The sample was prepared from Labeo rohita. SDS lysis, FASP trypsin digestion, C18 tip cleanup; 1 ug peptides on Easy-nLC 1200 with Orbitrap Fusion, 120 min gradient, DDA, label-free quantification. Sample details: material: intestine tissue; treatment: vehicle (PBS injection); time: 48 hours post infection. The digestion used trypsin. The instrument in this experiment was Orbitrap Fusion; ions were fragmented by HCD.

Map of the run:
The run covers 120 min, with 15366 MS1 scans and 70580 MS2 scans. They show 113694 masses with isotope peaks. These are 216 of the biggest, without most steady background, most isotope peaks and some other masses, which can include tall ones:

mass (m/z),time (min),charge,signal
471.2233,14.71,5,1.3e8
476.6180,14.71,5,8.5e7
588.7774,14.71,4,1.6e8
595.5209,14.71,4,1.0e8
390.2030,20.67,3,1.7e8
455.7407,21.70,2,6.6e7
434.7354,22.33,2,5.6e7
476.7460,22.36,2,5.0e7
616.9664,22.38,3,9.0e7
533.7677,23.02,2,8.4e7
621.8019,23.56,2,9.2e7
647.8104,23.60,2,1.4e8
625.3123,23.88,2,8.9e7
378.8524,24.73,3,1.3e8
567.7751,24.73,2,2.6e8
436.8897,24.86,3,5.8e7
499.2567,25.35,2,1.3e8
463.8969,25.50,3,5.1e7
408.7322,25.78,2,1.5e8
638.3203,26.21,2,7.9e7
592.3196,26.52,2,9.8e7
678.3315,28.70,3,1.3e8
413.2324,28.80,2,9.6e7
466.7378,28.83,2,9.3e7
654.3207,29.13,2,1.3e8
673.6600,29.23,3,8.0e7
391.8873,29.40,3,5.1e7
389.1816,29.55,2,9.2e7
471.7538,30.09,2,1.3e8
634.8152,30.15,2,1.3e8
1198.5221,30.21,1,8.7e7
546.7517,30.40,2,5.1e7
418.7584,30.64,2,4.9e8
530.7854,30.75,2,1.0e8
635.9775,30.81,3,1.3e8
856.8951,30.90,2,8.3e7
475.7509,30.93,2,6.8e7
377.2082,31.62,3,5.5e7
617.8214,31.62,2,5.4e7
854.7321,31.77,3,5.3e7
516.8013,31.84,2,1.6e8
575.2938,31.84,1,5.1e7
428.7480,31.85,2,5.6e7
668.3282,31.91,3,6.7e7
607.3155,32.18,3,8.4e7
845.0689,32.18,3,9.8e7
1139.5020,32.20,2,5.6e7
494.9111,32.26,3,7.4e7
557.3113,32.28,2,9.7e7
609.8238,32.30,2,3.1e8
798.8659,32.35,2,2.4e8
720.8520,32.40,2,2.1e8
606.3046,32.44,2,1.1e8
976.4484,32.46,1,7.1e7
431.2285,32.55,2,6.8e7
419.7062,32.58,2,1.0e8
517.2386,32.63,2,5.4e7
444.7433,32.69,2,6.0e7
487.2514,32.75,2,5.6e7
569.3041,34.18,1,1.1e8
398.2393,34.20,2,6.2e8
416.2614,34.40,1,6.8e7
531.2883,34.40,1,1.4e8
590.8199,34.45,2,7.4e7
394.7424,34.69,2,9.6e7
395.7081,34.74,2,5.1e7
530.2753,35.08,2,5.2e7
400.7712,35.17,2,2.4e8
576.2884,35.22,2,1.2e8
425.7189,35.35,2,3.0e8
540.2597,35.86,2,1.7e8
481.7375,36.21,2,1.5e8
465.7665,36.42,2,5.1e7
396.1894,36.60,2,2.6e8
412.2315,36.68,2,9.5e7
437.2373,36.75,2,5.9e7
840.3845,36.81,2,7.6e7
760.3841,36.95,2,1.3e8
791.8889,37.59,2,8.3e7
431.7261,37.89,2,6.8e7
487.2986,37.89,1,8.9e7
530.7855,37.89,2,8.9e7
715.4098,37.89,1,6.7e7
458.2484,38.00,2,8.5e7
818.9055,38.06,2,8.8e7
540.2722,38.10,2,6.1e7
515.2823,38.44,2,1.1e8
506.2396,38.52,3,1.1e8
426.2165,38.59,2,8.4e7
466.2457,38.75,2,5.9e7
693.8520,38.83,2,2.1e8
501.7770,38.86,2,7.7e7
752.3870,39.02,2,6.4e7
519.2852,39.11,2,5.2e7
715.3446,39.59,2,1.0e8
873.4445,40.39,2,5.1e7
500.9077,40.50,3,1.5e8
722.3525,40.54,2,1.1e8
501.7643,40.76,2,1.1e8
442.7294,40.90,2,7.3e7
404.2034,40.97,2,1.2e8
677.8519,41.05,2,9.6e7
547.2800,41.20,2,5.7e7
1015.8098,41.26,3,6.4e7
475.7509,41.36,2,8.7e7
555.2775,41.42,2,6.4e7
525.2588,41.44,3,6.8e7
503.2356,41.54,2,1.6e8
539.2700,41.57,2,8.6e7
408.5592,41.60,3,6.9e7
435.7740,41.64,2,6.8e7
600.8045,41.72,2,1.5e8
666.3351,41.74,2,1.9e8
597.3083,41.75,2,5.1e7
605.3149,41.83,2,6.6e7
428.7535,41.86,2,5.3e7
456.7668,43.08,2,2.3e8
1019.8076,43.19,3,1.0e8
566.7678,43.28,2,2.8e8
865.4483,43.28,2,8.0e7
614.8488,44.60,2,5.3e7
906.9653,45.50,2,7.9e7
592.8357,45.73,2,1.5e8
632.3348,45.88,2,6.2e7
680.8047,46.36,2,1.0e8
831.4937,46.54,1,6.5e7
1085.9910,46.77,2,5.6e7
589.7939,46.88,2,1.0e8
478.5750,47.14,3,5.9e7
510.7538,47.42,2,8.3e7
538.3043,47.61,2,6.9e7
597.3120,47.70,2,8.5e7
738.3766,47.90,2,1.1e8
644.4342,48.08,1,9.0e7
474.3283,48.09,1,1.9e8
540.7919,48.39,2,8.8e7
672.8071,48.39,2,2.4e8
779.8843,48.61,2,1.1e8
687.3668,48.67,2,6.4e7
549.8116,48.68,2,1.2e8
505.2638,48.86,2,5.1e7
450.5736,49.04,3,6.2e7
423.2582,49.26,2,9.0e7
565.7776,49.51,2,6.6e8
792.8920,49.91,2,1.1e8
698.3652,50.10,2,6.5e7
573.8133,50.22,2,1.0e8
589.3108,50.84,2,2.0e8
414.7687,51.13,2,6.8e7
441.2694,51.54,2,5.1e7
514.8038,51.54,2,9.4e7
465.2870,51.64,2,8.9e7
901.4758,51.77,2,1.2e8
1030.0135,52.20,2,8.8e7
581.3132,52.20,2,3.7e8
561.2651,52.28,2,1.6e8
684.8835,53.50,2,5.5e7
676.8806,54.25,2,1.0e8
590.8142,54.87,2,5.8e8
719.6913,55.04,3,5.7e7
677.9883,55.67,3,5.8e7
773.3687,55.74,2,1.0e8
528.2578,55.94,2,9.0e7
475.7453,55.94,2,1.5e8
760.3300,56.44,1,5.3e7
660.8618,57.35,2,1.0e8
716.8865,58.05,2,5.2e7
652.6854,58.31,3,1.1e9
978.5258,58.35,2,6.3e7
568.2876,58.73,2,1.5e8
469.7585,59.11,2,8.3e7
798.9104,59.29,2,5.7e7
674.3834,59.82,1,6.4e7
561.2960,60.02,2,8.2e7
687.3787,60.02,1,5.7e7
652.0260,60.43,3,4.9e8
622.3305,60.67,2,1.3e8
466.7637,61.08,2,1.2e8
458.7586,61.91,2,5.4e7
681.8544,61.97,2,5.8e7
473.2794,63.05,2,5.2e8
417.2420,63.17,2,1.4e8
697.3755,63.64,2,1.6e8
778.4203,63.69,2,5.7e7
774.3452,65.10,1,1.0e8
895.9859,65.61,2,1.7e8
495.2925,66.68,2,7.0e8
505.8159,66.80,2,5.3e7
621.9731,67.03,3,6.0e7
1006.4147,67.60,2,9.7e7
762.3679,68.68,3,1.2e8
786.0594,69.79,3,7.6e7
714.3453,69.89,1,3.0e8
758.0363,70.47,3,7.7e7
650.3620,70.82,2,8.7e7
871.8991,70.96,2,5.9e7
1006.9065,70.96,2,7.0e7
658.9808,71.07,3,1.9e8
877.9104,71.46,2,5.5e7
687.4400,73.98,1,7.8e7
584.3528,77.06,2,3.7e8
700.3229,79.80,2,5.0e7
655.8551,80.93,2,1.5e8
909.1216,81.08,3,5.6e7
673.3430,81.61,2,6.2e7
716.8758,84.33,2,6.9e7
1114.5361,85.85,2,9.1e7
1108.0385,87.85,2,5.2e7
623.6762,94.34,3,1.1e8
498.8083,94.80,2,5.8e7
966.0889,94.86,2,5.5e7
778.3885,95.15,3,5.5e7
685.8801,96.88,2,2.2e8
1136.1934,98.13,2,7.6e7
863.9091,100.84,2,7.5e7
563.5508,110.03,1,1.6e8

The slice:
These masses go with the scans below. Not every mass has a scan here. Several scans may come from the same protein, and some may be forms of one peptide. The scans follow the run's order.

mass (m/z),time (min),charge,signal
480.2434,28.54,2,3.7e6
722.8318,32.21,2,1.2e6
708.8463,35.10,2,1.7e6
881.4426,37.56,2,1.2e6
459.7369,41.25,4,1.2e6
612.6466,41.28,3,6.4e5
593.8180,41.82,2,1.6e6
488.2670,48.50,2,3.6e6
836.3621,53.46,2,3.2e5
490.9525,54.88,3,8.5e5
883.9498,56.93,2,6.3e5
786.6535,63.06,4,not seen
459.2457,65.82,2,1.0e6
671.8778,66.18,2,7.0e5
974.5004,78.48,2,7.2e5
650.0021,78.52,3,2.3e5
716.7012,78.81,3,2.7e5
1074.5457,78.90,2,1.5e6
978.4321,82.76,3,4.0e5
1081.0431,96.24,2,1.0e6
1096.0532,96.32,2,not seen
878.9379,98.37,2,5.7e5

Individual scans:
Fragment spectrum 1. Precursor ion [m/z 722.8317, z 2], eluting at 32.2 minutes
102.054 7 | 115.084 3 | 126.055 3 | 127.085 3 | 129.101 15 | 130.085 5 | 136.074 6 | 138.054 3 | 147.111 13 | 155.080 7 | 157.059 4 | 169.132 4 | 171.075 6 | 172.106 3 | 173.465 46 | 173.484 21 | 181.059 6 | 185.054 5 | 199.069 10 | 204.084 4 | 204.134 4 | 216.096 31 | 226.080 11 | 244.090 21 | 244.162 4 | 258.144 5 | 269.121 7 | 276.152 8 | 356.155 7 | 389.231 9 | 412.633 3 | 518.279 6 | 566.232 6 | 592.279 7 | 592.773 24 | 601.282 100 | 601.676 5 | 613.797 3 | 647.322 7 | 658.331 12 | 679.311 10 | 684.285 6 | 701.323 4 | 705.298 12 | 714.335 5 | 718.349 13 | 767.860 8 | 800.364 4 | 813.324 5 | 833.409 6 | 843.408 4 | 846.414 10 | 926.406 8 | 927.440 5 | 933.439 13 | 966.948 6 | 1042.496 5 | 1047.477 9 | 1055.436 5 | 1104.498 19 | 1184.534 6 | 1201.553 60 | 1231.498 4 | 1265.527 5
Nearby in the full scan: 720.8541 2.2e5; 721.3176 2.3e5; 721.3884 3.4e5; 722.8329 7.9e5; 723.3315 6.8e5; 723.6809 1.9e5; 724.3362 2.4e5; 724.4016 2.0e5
Labelled peaks: y1 +K 147.111, y2 +E 276.152, y3 +L 389.231, y4 +E 518.279, y5 +E 647.322, y6 +A 718.349, y7 +Q 846.414, y8 +S 933.439, y9 +N 1047.477, y10 +G 1104.498, y11 +P 1201.553, y11^2 601.282, b2 +NE 244.090, y1-H2O 129.101, y1-NH3 130.085, y2-H2O 258.144, y6-NH3 701.323, y11-NH3 1184.534, y11-H2O^2 592.279, y11-NH3^2 592.773, b2-H2O 226.080, a2 216.096, internal-PG-CO 127.085, internal-PG 155.080, internal-PGN 269.121, internal-PGNS 356.155, imm E 102.054
Shortlist:
* NEPGNSQAEELEK | 99%
Source protein: Mitochondrial fission 1 protein (ROHU_012095, A0A498LJH9)

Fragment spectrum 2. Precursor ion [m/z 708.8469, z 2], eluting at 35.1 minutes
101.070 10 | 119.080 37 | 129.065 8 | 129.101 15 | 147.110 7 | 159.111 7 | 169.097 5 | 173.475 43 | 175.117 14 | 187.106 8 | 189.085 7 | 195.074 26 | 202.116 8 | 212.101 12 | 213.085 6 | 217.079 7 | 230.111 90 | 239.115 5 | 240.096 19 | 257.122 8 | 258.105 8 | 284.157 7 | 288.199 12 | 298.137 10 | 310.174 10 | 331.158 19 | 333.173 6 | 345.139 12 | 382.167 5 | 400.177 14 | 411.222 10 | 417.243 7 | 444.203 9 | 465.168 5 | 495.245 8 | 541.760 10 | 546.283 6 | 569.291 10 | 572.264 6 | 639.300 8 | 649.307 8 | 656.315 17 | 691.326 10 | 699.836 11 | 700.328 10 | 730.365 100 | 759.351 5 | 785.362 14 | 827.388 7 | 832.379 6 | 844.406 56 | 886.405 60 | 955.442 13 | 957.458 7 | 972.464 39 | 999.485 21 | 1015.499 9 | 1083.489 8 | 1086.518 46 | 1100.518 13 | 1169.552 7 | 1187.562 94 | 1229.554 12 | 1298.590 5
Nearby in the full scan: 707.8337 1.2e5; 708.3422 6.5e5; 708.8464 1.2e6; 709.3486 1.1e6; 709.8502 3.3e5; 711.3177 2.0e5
Labelled peaks: y1 +K 147.110, y2 +Y 310.174, y3 +T 411.222, y5 +SA 569.291, y6 +S 656.315, y7 +E 785.362, y8 +T 886.405, y9 +I 999.485, y10 +S 1086.518, y11 +T 1187.562, b2 +TQ 230.111, b3 +T 331.158, y1-H2O 129.101, y6-NH3 639.300, y11-H2O 1169.552, y12-NH3 1298.590, y12-H2O^2 649.307, b2-H2O 212.101, b2-NH3 213.085, b4-H2O 400.177, a2 202.116, precursor-H2O^2 699.836, precursor-NH3^2 700.328, internal-TS 189.085, internal-ES 217.079, imm Q 101.070
Shortlist:
* TQTSITESSATYK | 99%
Source protein: Signal recognition particle receptor subunit beta (ROHU_028696, A0A498M7U4)

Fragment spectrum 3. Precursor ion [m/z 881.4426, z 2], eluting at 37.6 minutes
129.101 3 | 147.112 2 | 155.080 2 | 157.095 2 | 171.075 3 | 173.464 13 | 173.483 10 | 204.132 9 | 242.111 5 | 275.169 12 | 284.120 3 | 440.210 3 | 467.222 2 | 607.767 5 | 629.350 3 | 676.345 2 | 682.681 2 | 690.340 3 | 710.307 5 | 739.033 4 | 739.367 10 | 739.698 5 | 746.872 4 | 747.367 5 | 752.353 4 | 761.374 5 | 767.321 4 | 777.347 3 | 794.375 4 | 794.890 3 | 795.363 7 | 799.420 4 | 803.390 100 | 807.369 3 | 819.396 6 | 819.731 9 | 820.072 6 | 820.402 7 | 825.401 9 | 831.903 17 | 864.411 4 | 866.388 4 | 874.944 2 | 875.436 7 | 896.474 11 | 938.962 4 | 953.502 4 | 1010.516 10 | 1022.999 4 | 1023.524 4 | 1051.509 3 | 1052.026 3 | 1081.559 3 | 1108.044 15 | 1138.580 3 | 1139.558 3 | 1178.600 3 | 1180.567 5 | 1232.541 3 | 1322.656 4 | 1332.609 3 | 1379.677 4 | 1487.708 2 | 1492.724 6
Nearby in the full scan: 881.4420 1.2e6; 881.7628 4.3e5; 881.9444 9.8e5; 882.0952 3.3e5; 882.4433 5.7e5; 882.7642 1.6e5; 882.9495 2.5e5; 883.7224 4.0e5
Labelled peaks: none
Shortlist: no reliable match

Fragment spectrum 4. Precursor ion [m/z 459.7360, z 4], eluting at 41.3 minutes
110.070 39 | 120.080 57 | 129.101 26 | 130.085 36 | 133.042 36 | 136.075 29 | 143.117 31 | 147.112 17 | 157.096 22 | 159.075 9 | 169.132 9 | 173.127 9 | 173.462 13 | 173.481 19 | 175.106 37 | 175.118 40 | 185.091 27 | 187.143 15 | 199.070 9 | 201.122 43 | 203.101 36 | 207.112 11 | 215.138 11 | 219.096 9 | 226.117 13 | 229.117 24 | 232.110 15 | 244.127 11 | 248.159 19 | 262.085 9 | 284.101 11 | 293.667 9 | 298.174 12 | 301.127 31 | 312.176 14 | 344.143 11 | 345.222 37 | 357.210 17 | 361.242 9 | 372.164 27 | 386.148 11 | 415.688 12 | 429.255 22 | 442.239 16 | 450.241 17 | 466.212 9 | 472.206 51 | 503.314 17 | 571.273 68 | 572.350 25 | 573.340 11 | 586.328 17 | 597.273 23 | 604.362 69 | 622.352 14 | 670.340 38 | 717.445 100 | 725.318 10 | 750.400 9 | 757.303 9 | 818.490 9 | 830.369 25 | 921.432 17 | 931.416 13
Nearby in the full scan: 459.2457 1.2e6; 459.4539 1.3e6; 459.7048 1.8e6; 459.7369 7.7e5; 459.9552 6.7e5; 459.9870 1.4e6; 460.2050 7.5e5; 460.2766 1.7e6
Labelled peaks: y1 +R 175.118, y3 +GI 345.222, y5 +LN 572.350, b2 +VE 229.117, b3 +D 344.143, b11^2 597.273, y4-NH3 442.239, a2 201.122, imm H 110.070
Shortlist:
* VEDPVGHKDDTALNGIR | 90%
Source protein: Vitelline membrane outer layer 1-like protein (H4Q32_019813, A0ABQ8LP29)
Likely co-fragmented peptide: AYHPQC(cam)FTC(cam)VVC(cam)HR (4+), giving y2 312.176, b3 372.164, y3 472.206, y4 571.273, y5 670.340, b6 757.303, y6 830.369, y7 931.416

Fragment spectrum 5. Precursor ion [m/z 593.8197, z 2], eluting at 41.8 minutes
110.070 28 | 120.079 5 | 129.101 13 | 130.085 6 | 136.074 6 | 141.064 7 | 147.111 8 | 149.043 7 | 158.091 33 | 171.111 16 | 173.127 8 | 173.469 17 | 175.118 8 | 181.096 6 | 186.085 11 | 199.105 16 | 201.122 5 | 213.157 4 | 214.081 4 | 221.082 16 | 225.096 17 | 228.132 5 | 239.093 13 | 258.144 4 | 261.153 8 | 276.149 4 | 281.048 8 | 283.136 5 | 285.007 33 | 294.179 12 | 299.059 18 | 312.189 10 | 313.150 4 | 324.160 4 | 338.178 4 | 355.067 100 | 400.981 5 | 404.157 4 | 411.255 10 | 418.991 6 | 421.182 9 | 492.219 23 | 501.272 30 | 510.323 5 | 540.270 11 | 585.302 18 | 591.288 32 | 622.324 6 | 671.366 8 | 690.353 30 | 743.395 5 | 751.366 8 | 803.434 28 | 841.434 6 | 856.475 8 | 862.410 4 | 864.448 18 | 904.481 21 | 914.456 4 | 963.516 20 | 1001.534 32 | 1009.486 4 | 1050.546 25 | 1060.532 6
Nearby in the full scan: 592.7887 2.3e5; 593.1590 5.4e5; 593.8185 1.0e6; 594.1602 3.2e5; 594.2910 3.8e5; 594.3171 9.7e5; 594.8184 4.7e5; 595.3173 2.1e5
Labelled peaks: y1 +K 147.111, y2 +N 261.153, y3 +C(cam) 421.182, y4 +A 492.219, y5 +V 591.288, y6 +V 690.353, y7 +L 803.434, y8 +T 904.481, y9 +P 1001.534, y9^2 501.272, b2 +NA 186.085, b3 +P 283.136, y1-H2O 129.101, y1-NH3 130.085, y3-NH3 404.157, a2 158.091, precursor-NH3^2 585.302, internal-PTL-H2O 294.179, internal-PTL 312.189, internal-PTLV 411.255, internal-PTLVV 510.323
Shortlist:
* NAPTLVVAC(cam)NK | 90%
Source protein: Signal recognition particle receptor subunit beta (ROHU_028696, A0A498M7U4)

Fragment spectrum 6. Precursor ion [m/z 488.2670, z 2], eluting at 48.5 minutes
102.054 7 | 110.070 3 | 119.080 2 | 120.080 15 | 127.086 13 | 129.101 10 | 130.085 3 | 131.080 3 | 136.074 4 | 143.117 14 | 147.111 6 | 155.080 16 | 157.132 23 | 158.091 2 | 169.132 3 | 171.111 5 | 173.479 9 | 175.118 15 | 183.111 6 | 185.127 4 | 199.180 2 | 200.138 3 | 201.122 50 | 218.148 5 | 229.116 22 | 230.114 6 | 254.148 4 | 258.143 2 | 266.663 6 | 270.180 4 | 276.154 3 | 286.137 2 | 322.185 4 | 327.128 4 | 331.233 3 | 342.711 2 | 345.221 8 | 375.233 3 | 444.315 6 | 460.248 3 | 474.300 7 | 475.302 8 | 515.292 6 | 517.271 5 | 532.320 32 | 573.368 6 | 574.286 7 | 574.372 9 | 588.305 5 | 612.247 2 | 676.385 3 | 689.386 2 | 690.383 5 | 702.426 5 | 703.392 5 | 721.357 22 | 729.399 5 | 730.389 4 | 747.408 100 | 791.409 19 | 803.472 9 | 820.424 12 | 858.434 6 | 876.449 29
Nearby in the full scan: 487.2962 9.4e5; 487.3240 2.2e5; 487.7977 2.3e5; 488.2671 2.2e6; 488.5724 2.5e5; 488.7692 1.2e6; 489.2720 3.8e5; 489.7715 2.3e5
Labelled peaks: y1 +R 175.118, y2 +F 322.185, y4 +PL 532.320, y4^2 266.663, y6 +GT 690.383, y7 +G 747.408, y8 +E 876.449, b2 +VE 229.116, b3 +G 286.137, y1-NH3 158.091, y4-NH3 515.292, y7-H2O 729.399, y7-NH3 730.389, y8-H2O 858.434, a2 201.122, a3 258.143, imm E 102.054, imm F 120.080
Shortlist:
* VEGGTPLFR | 99%
Source protein: Dihydrolipoamide acetyltransferase component of pyruvate dehydrogenase complex (H4Q32_011567, A0ABQ8LYT8)

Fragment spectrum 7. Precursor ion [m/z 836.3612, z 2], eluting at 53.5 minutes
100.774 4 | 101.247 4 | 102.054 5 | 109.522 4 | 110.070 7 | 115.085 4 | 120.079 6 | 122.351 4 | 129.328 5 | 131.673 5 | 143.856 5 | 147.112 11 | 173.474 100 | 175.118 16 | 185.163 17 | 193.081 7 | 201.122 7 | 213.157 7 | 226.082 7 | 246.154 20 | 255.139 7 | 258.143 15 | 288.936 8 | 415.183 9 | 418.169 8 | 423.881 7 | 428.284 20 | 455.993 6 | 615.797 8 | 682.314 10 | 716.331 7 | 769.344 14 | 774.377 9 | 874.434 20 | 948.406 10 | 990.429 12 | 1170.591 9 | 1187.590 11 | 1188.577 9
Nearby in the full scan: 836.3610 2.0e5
Labelled peaks: y1 +R 175.118, y2 +A 246.154, b3 +TGV 258.143, b4 +C(cam) 418.169, imm E 102.054
Shortlist:
* TGVC(cam)SESPLC(cam)STM(ox)AR | 55%
* anything else | 45%
Source protein: Uncharacterized protein (H4Q32_026721, A0ABQ8L2P3), if the peptide is right

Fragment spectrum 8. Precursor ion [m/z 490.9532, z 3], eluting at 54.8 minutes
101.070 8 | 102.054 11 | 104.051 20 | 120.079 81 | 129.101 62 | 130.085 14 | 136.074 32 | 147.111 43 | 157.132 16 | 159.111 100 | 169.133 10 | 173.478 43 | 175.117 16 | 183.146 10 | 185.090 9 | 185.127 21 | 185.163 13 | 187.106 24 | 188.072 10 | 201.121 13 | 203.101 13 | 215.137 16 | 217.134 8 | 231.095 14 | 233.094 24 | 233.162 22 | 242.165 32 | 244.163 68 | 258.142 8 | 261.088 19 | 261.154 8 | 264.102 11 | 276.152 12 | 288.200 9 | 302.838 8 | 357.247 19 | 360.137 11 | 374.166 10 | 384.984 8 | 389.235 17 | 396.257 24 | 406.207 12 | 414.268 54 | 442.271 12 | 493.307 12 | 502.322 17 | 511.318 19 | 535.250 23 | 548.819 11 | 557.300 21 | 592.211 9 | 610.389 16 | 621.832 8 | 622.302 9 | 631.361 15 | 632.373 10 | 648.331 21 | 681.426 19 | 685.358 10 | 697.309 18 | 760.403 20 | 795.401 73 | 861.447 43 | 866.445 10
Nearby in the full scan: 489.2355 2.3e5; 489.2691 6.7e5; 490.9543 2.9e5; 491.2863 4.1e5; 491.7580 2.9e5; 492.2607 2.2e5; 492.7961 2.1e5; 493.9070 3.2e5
Labelled peaks: y1 +K 147.111, y2 +E 276.152, y3 +L 389.235, y4 +L 502.322, y5 +E 631.361, y6 +E 760.403, y7 +T 861.447, b4 414.268, b5 +P 511.318, b6 +V 610.389, y1-H2O 129.101, y1-NH3 130.085, y2-H2O 258.142, b4-H2O 396.257, b5-H2O 493.307, internal-TEE 360.137, imm E 102.054
Shortlist:
* KLATPVTEELLEK | 99%
Source protein: Heterogeneous nuclear ribonucleo R (ROHU_037093, A0A498M4Z7)
Likely co-fragmented peptide: SVFLEQMK (2+), giving b2 187.106, y3 406.207, y4 535.250, y5 648.331, y6 795.401

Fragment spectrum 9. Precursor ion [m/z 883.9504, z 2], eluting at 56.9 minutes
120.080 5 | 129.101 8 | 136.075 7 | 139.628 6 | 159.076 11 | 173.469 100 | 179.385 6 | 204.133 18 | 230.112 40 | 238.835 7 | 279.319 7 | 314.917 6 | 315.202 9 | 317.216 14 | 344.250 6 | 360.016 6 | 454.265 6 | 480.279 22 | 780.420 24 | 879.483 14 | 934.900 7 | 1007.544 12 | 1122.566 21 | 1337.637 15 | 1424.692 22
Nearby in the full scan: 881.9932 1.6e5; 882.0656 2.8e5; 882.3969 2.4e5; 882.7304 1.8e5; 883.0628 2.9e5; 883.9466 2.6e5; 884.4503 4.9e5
Labelled peaks: y2 +GK 204.133, y3 +L 317.216, y4 +Y 480.279, y8 780.420, y9 +V 879.483, y11 +GA 1007.544, y12 +D 1122.566, y15 +SSQ 1424.692, b2 +SA 159.076, b3 +A 230.112, y1-H2O 129.101, imm Y 136.075
Shortlist:
* SAALSSQDGAVGGSVYLGK | 99%
Source protein: Signal recognition particle receptor subunit beta (ROHU_028696, A0A498M7U4)

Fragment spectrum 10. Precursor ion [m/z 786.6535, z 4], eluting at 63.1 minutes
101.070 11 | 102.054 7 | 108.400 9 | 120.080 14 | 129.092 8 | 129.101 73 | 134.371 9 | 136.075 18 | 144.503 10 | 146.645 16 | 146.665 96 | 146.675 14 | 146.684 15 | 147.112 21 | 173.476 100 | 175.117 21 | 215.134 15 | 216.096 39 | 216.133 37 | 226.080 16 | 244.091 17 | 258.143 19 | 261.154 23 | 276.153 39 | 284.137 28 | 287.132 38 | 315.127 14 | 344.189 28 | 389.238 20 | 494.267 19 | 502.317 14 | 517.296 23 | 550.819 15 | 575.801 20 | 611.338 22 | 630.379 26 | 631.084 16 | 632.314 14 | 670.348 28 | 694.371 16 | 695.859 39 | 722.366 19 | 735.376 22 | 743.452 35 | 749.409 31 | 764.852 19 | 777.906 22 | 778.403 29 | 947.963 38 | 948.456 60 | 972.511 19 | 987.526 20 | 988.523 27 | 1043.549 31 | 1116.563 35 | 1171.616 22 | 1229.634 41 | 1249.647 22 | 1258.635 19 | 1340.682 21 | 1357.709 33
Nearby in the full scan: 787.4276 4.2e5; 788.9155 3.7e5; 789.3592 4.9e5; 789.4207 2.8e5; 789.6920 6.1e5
Labelled peaks: y1 +K 147.112, y2 +N 261.154, y16^2 947.963, y16^3 632.314, b2 +TN 216.096, b3 +A 287.132, b9 987.526, b9^2 494.267, b10^2 +Y 575.801, b11 +V 1249.647, y1-H2O 129.101, imm Q 101.070, imm E 102.054, imm Y 136.075
Shortlist:
* TNALKPPHQYVPWITINGEHTEDLQNK | 90%
Source protein: Gamma-interferon-inducible lysosomal thiol reductase (ROHU_000626, A0A498P4Y1)
Likely co-fragmented peptide: SKQLEDELIQLEK (2+), giving b2 216.133, y2 276.153, b3 344.189, y3 389.238, y4 517.296, y5 630.379, y9 1116.563, y11 1357.709

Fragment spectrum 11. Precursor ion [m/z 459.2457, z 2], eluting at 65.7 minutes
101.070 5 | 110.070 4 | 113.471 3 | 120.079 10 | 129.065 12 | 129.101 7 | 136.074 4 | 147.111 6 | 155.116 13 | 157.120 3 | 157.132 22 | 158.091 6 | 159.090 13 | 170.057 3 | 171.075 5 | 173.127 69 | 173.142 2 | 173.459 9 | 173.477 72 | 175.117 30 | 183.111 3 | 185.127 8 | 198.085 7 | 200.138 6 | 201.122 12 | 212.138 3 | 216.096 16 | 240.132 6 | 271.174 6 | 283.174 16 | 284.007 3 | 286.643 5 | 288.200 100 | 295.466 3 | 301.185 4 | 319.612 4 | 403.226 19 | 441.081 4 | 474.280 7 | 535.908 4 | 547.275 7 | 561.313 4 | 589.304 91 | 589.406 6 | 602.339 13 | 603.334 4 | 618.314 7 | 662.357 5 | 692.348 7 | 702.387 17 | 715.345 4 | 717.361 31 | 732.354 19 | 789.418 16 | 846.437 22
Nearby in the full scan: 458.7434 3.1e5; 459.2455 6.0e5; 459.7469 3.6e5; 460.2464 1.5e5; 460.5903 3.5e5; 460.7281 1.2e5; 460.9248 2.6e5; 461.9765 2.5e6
Labelled peaks: y1 +R 175.117, y2 +L 288.200, y3 +D 403.226, y4 +W 589.304, y5 +I 702.387, y6 +S 789.418, y7 +G 846.437, b2 +AG 129.065, b3 +S 216.096, y1-NH3 158.091, y2-NH3 271.174, y4-NH3^2 286.643, b3-H2O 198.085, a2 101.070, internal-SI-CO 173.127, internal-SI-H2O 183.111, internal-SI 201.122, imm W 159.090
Shortlist:
* AGSIWDLR | 99%
Source protein: Heterogeneous nuclear ribonucleo R (ROHU_037093, A0A498M4Z7)

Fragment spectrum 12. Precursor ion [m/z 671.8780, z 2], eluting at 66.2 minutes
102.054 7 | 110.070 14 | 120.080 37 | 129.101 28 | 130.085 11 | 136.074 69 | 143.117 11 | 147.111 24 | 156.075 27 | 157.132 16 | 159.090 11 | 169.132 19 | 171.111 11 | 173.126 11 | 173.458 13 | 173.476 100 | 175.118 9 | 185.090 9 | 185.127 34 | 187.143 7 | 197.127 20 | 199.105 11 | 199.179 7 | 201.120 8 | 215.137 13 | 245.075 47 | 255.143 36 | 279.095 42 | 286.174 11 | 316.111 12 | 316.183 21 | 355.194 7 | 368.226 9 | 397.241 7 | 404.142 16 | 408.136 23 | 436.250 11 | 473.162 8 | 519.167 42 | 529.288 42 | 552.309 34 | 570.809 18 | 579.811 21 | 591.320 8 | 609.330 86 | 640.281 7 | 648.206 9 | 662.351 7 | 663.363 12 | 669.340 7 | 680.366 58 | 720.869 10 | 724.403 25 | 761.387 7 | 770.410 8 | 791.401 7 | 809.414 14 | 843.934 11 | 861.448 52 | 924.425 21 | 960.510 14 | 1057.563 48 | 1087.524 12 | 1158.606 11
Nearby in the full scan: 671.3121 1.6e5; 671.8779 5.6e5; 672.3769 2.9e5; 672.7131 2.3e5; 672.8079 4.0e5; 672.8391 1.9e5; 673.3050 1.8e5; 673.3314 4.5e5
Against scan 8, the neutral mass is about 128.10 Da lighter. The peaks in common include scan 8's y1 and y7. Shifted by that mass: that scan's b4 to 286.174 (b3 here).
Labelled peaks: y1 +K 147.111, y7 861.448, y8 +V 960.510, y9 +P 1057.563, y9^2 529.288, y10 +T 1158.606, y10^2 579.811, b2 +LA 185.127, b3 +T 286.174, y1-H2O 129.101, y1-NH3 130.085, y10-H2O^2 570.809, a2 157.132, precursor-NH3^2 663.363, internal-PVTEEL 669.340, imm E 102.054
Shortlist:
* LATPVTEELLEK | 90%
Source protein: Heterogeneous nuclear ribonucleo R (ROHU_037093, A0A498M4Z7)

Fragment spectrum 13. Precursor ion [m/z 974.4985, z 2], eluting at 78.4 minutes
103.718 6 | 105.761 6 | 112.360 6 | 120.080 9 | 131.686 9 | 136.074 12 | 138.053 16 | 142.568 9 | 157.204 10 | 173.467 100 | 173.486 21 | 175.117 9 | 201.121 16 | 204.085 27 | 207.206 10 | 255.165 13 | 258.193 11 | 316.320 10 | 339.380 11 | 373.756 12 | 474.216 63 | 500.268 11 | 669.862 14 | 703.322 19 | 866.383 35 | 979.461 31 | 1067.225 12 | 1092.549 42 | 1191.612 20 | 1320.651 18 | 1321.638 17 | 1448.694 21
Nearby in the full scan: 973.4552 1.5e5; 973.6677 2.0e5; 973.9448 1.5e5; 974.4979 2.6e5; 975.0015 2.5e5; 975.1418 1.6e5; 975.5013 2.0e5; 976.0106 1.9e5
Labelled peaks: y4 474.216, y6 +TQ 703.322, y7 +Y 866.383, y8 +L 979.461, y9 +I 1092.549, y10 +V 1191.612, y11 +E 1320.651, b2 +VT 201.121, b5 +EGL 500.268, imm Y 136.074
Shortlist:
* VTEGLQEVILYTQPDDK | 99%
Source protein: Heterogeneous nuclear ribonucleo R (ROHU_037093, A0A498M4Z7)

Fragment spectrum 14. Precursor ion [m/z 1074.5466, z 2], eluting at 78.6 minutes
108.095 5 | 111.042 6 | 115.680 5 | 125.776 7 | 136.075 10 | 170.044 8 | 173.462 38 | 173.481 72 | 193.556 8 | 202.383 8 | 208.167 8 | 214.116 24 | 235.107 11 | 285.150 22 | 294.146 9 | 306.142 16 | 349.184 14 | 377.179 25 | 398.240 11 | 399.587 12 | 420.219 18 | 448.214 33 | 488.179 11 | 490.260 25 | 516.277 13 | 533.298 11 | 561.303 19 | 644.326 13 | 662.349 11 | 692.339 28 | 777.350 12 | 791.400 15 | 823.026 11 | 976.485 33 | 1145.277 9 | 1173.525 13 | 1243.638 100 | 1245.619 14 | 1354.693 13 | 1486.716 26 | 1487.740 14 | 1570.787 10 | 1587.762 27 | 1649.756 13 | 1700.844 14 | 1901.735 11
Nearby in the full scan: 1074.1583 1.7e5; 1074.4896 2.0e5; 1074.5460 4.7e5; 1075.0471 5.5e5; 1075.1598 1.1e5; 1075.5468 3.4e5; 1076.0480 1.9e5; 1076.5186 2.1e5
Labelled peaks: y6 692.339, y7 +V 791.400, y9 +NA 976.485, y12 +PAV 1243.638, y14 +DQ 1486.716, y15 +T 1587.762, y16 +L 1700.844, b3 +AAA 214.116, b4 +Y 377.179, b5 +A 448.214, b6 +L 561.303, b7 +T 662.349, y13-NH3 1354.693, b7-H2O 644.326, a4 349.184, a5 420.219, internal-AY 235.107, internal-AVN 285.150, internal-AAY 306.142, imm Y 136.075
Shortlist:
* AAAYALTDQPAVNAVIDDTTK | 90%
Source protein: Dihydrolipoamide acetyltransferase component of pyruvate dehydrogenase complex (H4Q32_011567, A0ABQ8LYT8)

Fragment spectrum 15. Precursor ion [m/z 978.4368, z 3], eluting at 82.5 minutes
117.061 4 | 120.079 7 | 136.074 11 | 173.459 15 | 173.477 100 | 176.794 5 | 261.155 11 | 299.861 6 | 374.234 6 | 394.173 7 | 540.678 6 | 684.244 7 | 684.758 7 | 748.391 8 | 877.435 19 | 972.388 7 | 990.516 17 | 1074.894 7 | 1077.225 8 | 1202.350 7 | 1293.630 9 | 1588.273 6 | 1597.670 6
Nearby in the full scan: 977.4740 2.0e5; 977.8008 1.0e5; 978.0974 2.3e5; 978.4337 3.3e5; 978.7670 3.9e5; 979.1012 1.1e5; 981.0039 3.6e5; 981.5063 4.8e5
Labelled peaks: y2 +NK 261.155, y3 +L 374.234, y6 +TC(cam)L 748.391, y7 +E 877.435, y8 +I 990.516, b3-H2O 394.173, imm F 120.079, imm Y 136.074
Shortlist:
* YTFTC(cam)QHGENEC(cam)LGNMIETC(cam)LLNK isolated at M+1 | 55%
* anything else | 45%
Source protein: Gamma-interferon-inducible lysosomal thiol reductase (ROHU_000626, A0A498P4Y1), if the peptide is right

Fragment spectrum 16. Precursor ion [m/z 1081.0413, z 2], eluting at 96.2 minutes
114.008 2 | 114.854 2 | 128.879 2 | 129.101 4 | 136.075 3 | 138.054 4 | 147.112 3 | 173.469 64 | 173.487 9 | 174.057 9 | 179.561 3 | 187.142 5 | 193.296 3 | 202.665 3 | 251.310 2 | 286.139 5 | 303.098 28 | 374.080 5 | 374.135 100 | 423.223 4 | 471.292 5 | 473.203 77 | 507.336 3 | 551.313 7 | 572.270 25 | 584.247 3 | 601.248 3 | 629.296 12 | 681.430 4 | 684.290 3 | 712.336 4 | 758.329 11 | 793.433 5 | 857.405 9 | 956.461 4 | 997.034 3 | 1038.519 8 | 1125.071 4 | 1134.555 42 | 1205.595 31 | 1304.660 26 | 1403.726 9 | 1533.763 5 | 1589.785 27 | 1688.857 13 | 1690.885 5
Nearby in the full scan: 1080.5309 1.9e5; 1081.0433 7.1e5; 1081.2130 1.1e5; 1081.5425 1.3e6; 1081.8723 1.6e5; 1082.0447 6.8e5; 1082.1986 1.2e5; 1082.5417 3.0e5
Labelled peaks: y1 +K 147.112, y3 +FE 423.223, y4 +K 551.313, y6 +LE 793.433, y9 +PED 1134.555, y10 +A 1205.595, y11 +V 1304.660, y12 +V 1403.726, y14 +GE 1589.785, y15 +V 1688.857, b1 +(ac)-M 174.057, b2 +E 303.098, b3 +A 374.135, b4 +V 473.203, b5 +V 572.270, b6 +G 629.296, b7 +E 758.329, b8 +V 857.405, b9 +V 956.461, y1-H2O 129.101, internal-VGE 286.139, internal-PEDLE 584.247
Shortlist:
* (ac)-MEAVVGEVVAPEDLEKFEK | 99%
Source protein: Mitochondrial fission 1 protein (ROHU_012095, A0A498LJH9)

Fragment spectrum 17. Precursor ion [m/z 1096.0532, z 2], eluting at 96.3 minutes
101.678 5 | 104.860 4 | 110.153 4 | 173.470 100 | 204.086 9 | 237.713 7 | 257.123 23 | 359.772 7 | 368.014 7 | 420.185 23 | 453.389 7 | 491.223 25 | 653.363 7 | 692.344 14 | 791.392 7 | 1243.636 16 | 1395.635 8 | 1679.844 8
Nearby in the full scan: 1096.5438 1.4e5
Labelled peaks: y6 692.344, y12 1243.636, b3 +(carb)-AAA 257.123, b4 +Y 420.185, b5 +A 491.223
Shortlist:
* (carb)-AAAYALTDQPAVNAVIDDTTK | 40%
* anything else | 60%
Source protein: Dihydrolipoamide acetyltransferase component of pyruvate dehydrogenase complex (H4Q32_011567, A0ABQ8LYT8), if the peptide is right

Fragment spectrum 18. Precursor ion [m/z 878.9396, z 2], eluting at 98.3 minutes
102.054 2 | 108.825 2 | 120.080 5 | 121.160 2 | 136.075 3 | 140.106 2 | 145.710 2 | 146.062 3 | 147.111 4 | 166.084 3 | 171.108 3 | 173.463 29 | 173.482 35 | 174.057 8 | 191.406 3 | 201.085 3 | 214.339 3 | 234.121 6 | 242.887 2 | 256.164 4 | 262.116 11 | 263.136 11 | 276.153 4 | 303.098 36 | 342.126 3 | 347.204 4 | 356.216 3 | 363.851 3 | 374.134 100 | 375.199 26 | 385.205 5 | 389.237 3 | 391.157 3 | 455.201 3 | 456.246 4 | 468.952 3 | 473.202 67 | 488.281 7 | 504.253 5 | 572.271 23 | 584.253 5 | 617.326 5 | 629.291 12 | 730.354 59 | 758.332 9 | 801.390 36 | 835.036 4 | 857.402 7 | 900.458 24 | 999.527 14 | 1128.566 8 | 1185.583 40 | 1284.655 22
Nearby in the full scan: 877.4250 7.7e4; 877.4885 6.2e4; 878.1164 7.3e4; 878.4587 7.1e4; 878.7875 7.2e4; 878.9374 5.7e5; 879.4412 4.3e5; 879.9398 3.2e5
Against scan 16, this peptide measures about 404.20 Da lighter. The peaks in common include that scan's b2, b3, b4, b5, b6, b7, b8 and y1. Shifted by that mass: scan 16's y6 to 389.237 (y3 here), y9 to 730.354 (y6 here), y10 to 801.390 (y7 here), y11 to 900.458 (y8 here), y12 to 999.527 (y9 here).
Labelled peaks: y1 +K 147.111, y2 +E 276.153, y3 +L 389.237, y6 +PED 730.354, y7 +A 801.390, y8 +V 900.458, y9 +V 999.527, y10 +E 1128.566, y11 +G 1185.583, y12 +V 1284.655, b1 +(ac)-M 174.057, b2 +E 303.098, b3 +A 374.134, b4 +V 473.202, b5 +V 572.271, b6 +G 629.291, b7 +E 758.332, b8 +V 857.402, a1 146.062, internal-EA 201.085, internal-VVG 256.164, internal-PED 342.126, internal-VVGE 385.205, internal-PEDLE 584.253, imm E 102.054
Shortlist:
* (ac)-MEAVVGEVVAPEDLEK | 99%
Source protein: Mitochondrial fission 1 protein (ROHU_012095, A0A498LJH9)

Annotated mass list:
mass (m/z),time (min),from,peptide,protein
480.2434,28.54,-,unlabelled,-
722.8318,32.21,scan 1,NEPGNSQAEELEK,Mitochondrial fission 1 protein (A0A498LJH9)
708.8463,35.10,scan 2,TQTSITESSATYK,Signal recognition particle receptor subunit beta (A0A498M7U4)
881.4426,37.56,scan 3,unlabelled,-
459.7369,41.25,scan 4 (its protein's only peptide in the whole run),VEDPVGHKDDTALNGIR,Vitelline membrane outer layer 1-like protein (A0ABQ8LP29) (rests on one peptide)
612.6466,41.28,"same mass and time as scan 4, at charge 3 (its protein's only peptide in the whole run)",VEDPVGHKDDTALNGIR,Vitelline membrane outer layer 1-like protein (A0ABQ8LP29) (rests on one peptide)
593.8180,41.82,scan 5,NAPTLVVAC(cam)NK,Signal recognition particle receptor subunit beta (A0A498M7U4)
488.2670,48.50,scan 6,VEGGTPLFR,Dihydrolipoamide acetyltransferase component of pyruvate dehydrogenase complex (A0ABQ8LYT8)
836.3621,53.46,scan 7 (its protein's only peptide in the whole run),TGVC(cam)SESPLC(cam)STM(ox)AR (uncertain),"Uncharacterized protein (A0ABQ8L2P3), if the peptide is right (rests on one peptide)"
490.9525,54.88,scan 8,KLATPVTEELLEK,Heterogeneous nuclear ribonucleo R (A0A498M4Z7)
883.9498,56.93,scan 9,SAALSSQDGAVGGSVYLGK,Signal recognition particle receptor subunit beta (A0A498M7U4)
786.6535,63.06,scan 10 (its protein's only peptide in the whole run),TNALKPPHQYVPWITINGEHTEDLQNK,Gamma-interferon-inducible lysosomal thiol reductase (A0A498P4Y1) (rests on one peptide)
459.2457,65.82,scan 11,AGSIWDLR,Heterogeneous nuclear ribonucleo R (A0A498M4Z7)
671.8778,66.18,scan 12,LATPVTEELLEK,Heterogeneous nuclear ribonucleo R (A0A498M4Z7)
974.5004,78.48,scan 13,VTEGLQEVILYTQPDDK,Heterogeneous nuclear ribonucleo R (A0A498M4Z7)
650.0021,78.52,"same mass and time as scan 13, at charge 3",VTEGLQEVILYTQPDDK,Heterogeneous nuclear ribonucleo R (A0A498M4Z7)
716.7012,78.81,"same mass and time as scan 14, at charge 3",AAAYALTDQPAVNAVIDDTTK,Dihydrolipoamide acetyltransferase component of pyruvate dehydrogenase complex (A0ABQ8LYT8)
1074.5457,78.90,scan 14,AAAYALTDQPAVNAVIDDTTK,Dihydrolipoamide acetyltransferase component of pyruvate dehydrogenase complex (A0ABQ8LYT8)
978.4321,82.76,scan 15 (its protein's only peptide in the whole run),YTFTC(cam)QHGENEC(cam)LGNMIETC(cam)LLNK isolated at M+1 (uncertain),"Gamma-interferon-inducible lysosomal thiol reductase (A0A498P4Y1), if the peptide is right (rests on one peptide)"
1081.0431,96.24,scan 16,(ac)-MEAVVGEVVAPEDLEKFEK,Mitochondrial fission 1 protein (A0A498LJH9)
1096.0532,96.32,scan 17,(carb)-AAAYALTDQPAVNAVIDDTTK (only a guess),"Dihydrolipoamide acetyltransferase component of pyruvate dehydrogenase complex (A0ABQ8LYT8), if the peptide is right"
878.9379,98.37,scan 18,(ac)-MEAVVGEVVAPEDLEK,Mitochondrial fission 1 protein (A0A498LJH9)

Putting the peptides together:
- Scans 1, 16 and 18: 3 peptides of Mitochondrial fission 1 protein (ROHU_012095, A0A498LJH9). These scans cover residues 1-19 and 100-112 of its 281 residues.
- Scans 2, 5 and 9: 3 peptides of Signal recognition particle receptor subunit beta (ROHU_028696, A0A498M7U4). These scans cover residues 88-100, 167-177 and 205-223 of its 266 residues.
- Scans 6 and 14: 2 peptides of Dihydrolipoamide acetyltransferase component of pyruvate dehydrogenase complex (H4Q32_011567, A0ABQ8LYT8). These scans cover residues 157-165 and 504-524 of its 664 residues. Scan 17 may belong here too.
- Scans 8, 11, 12 and 13: 4 peptides of Heterogeneous nuclear ribonucleo R (ROHU_037093, A0A498M4Z7). These scans cover residues 187-194, 268-284 and 346-358 of its 630 residues.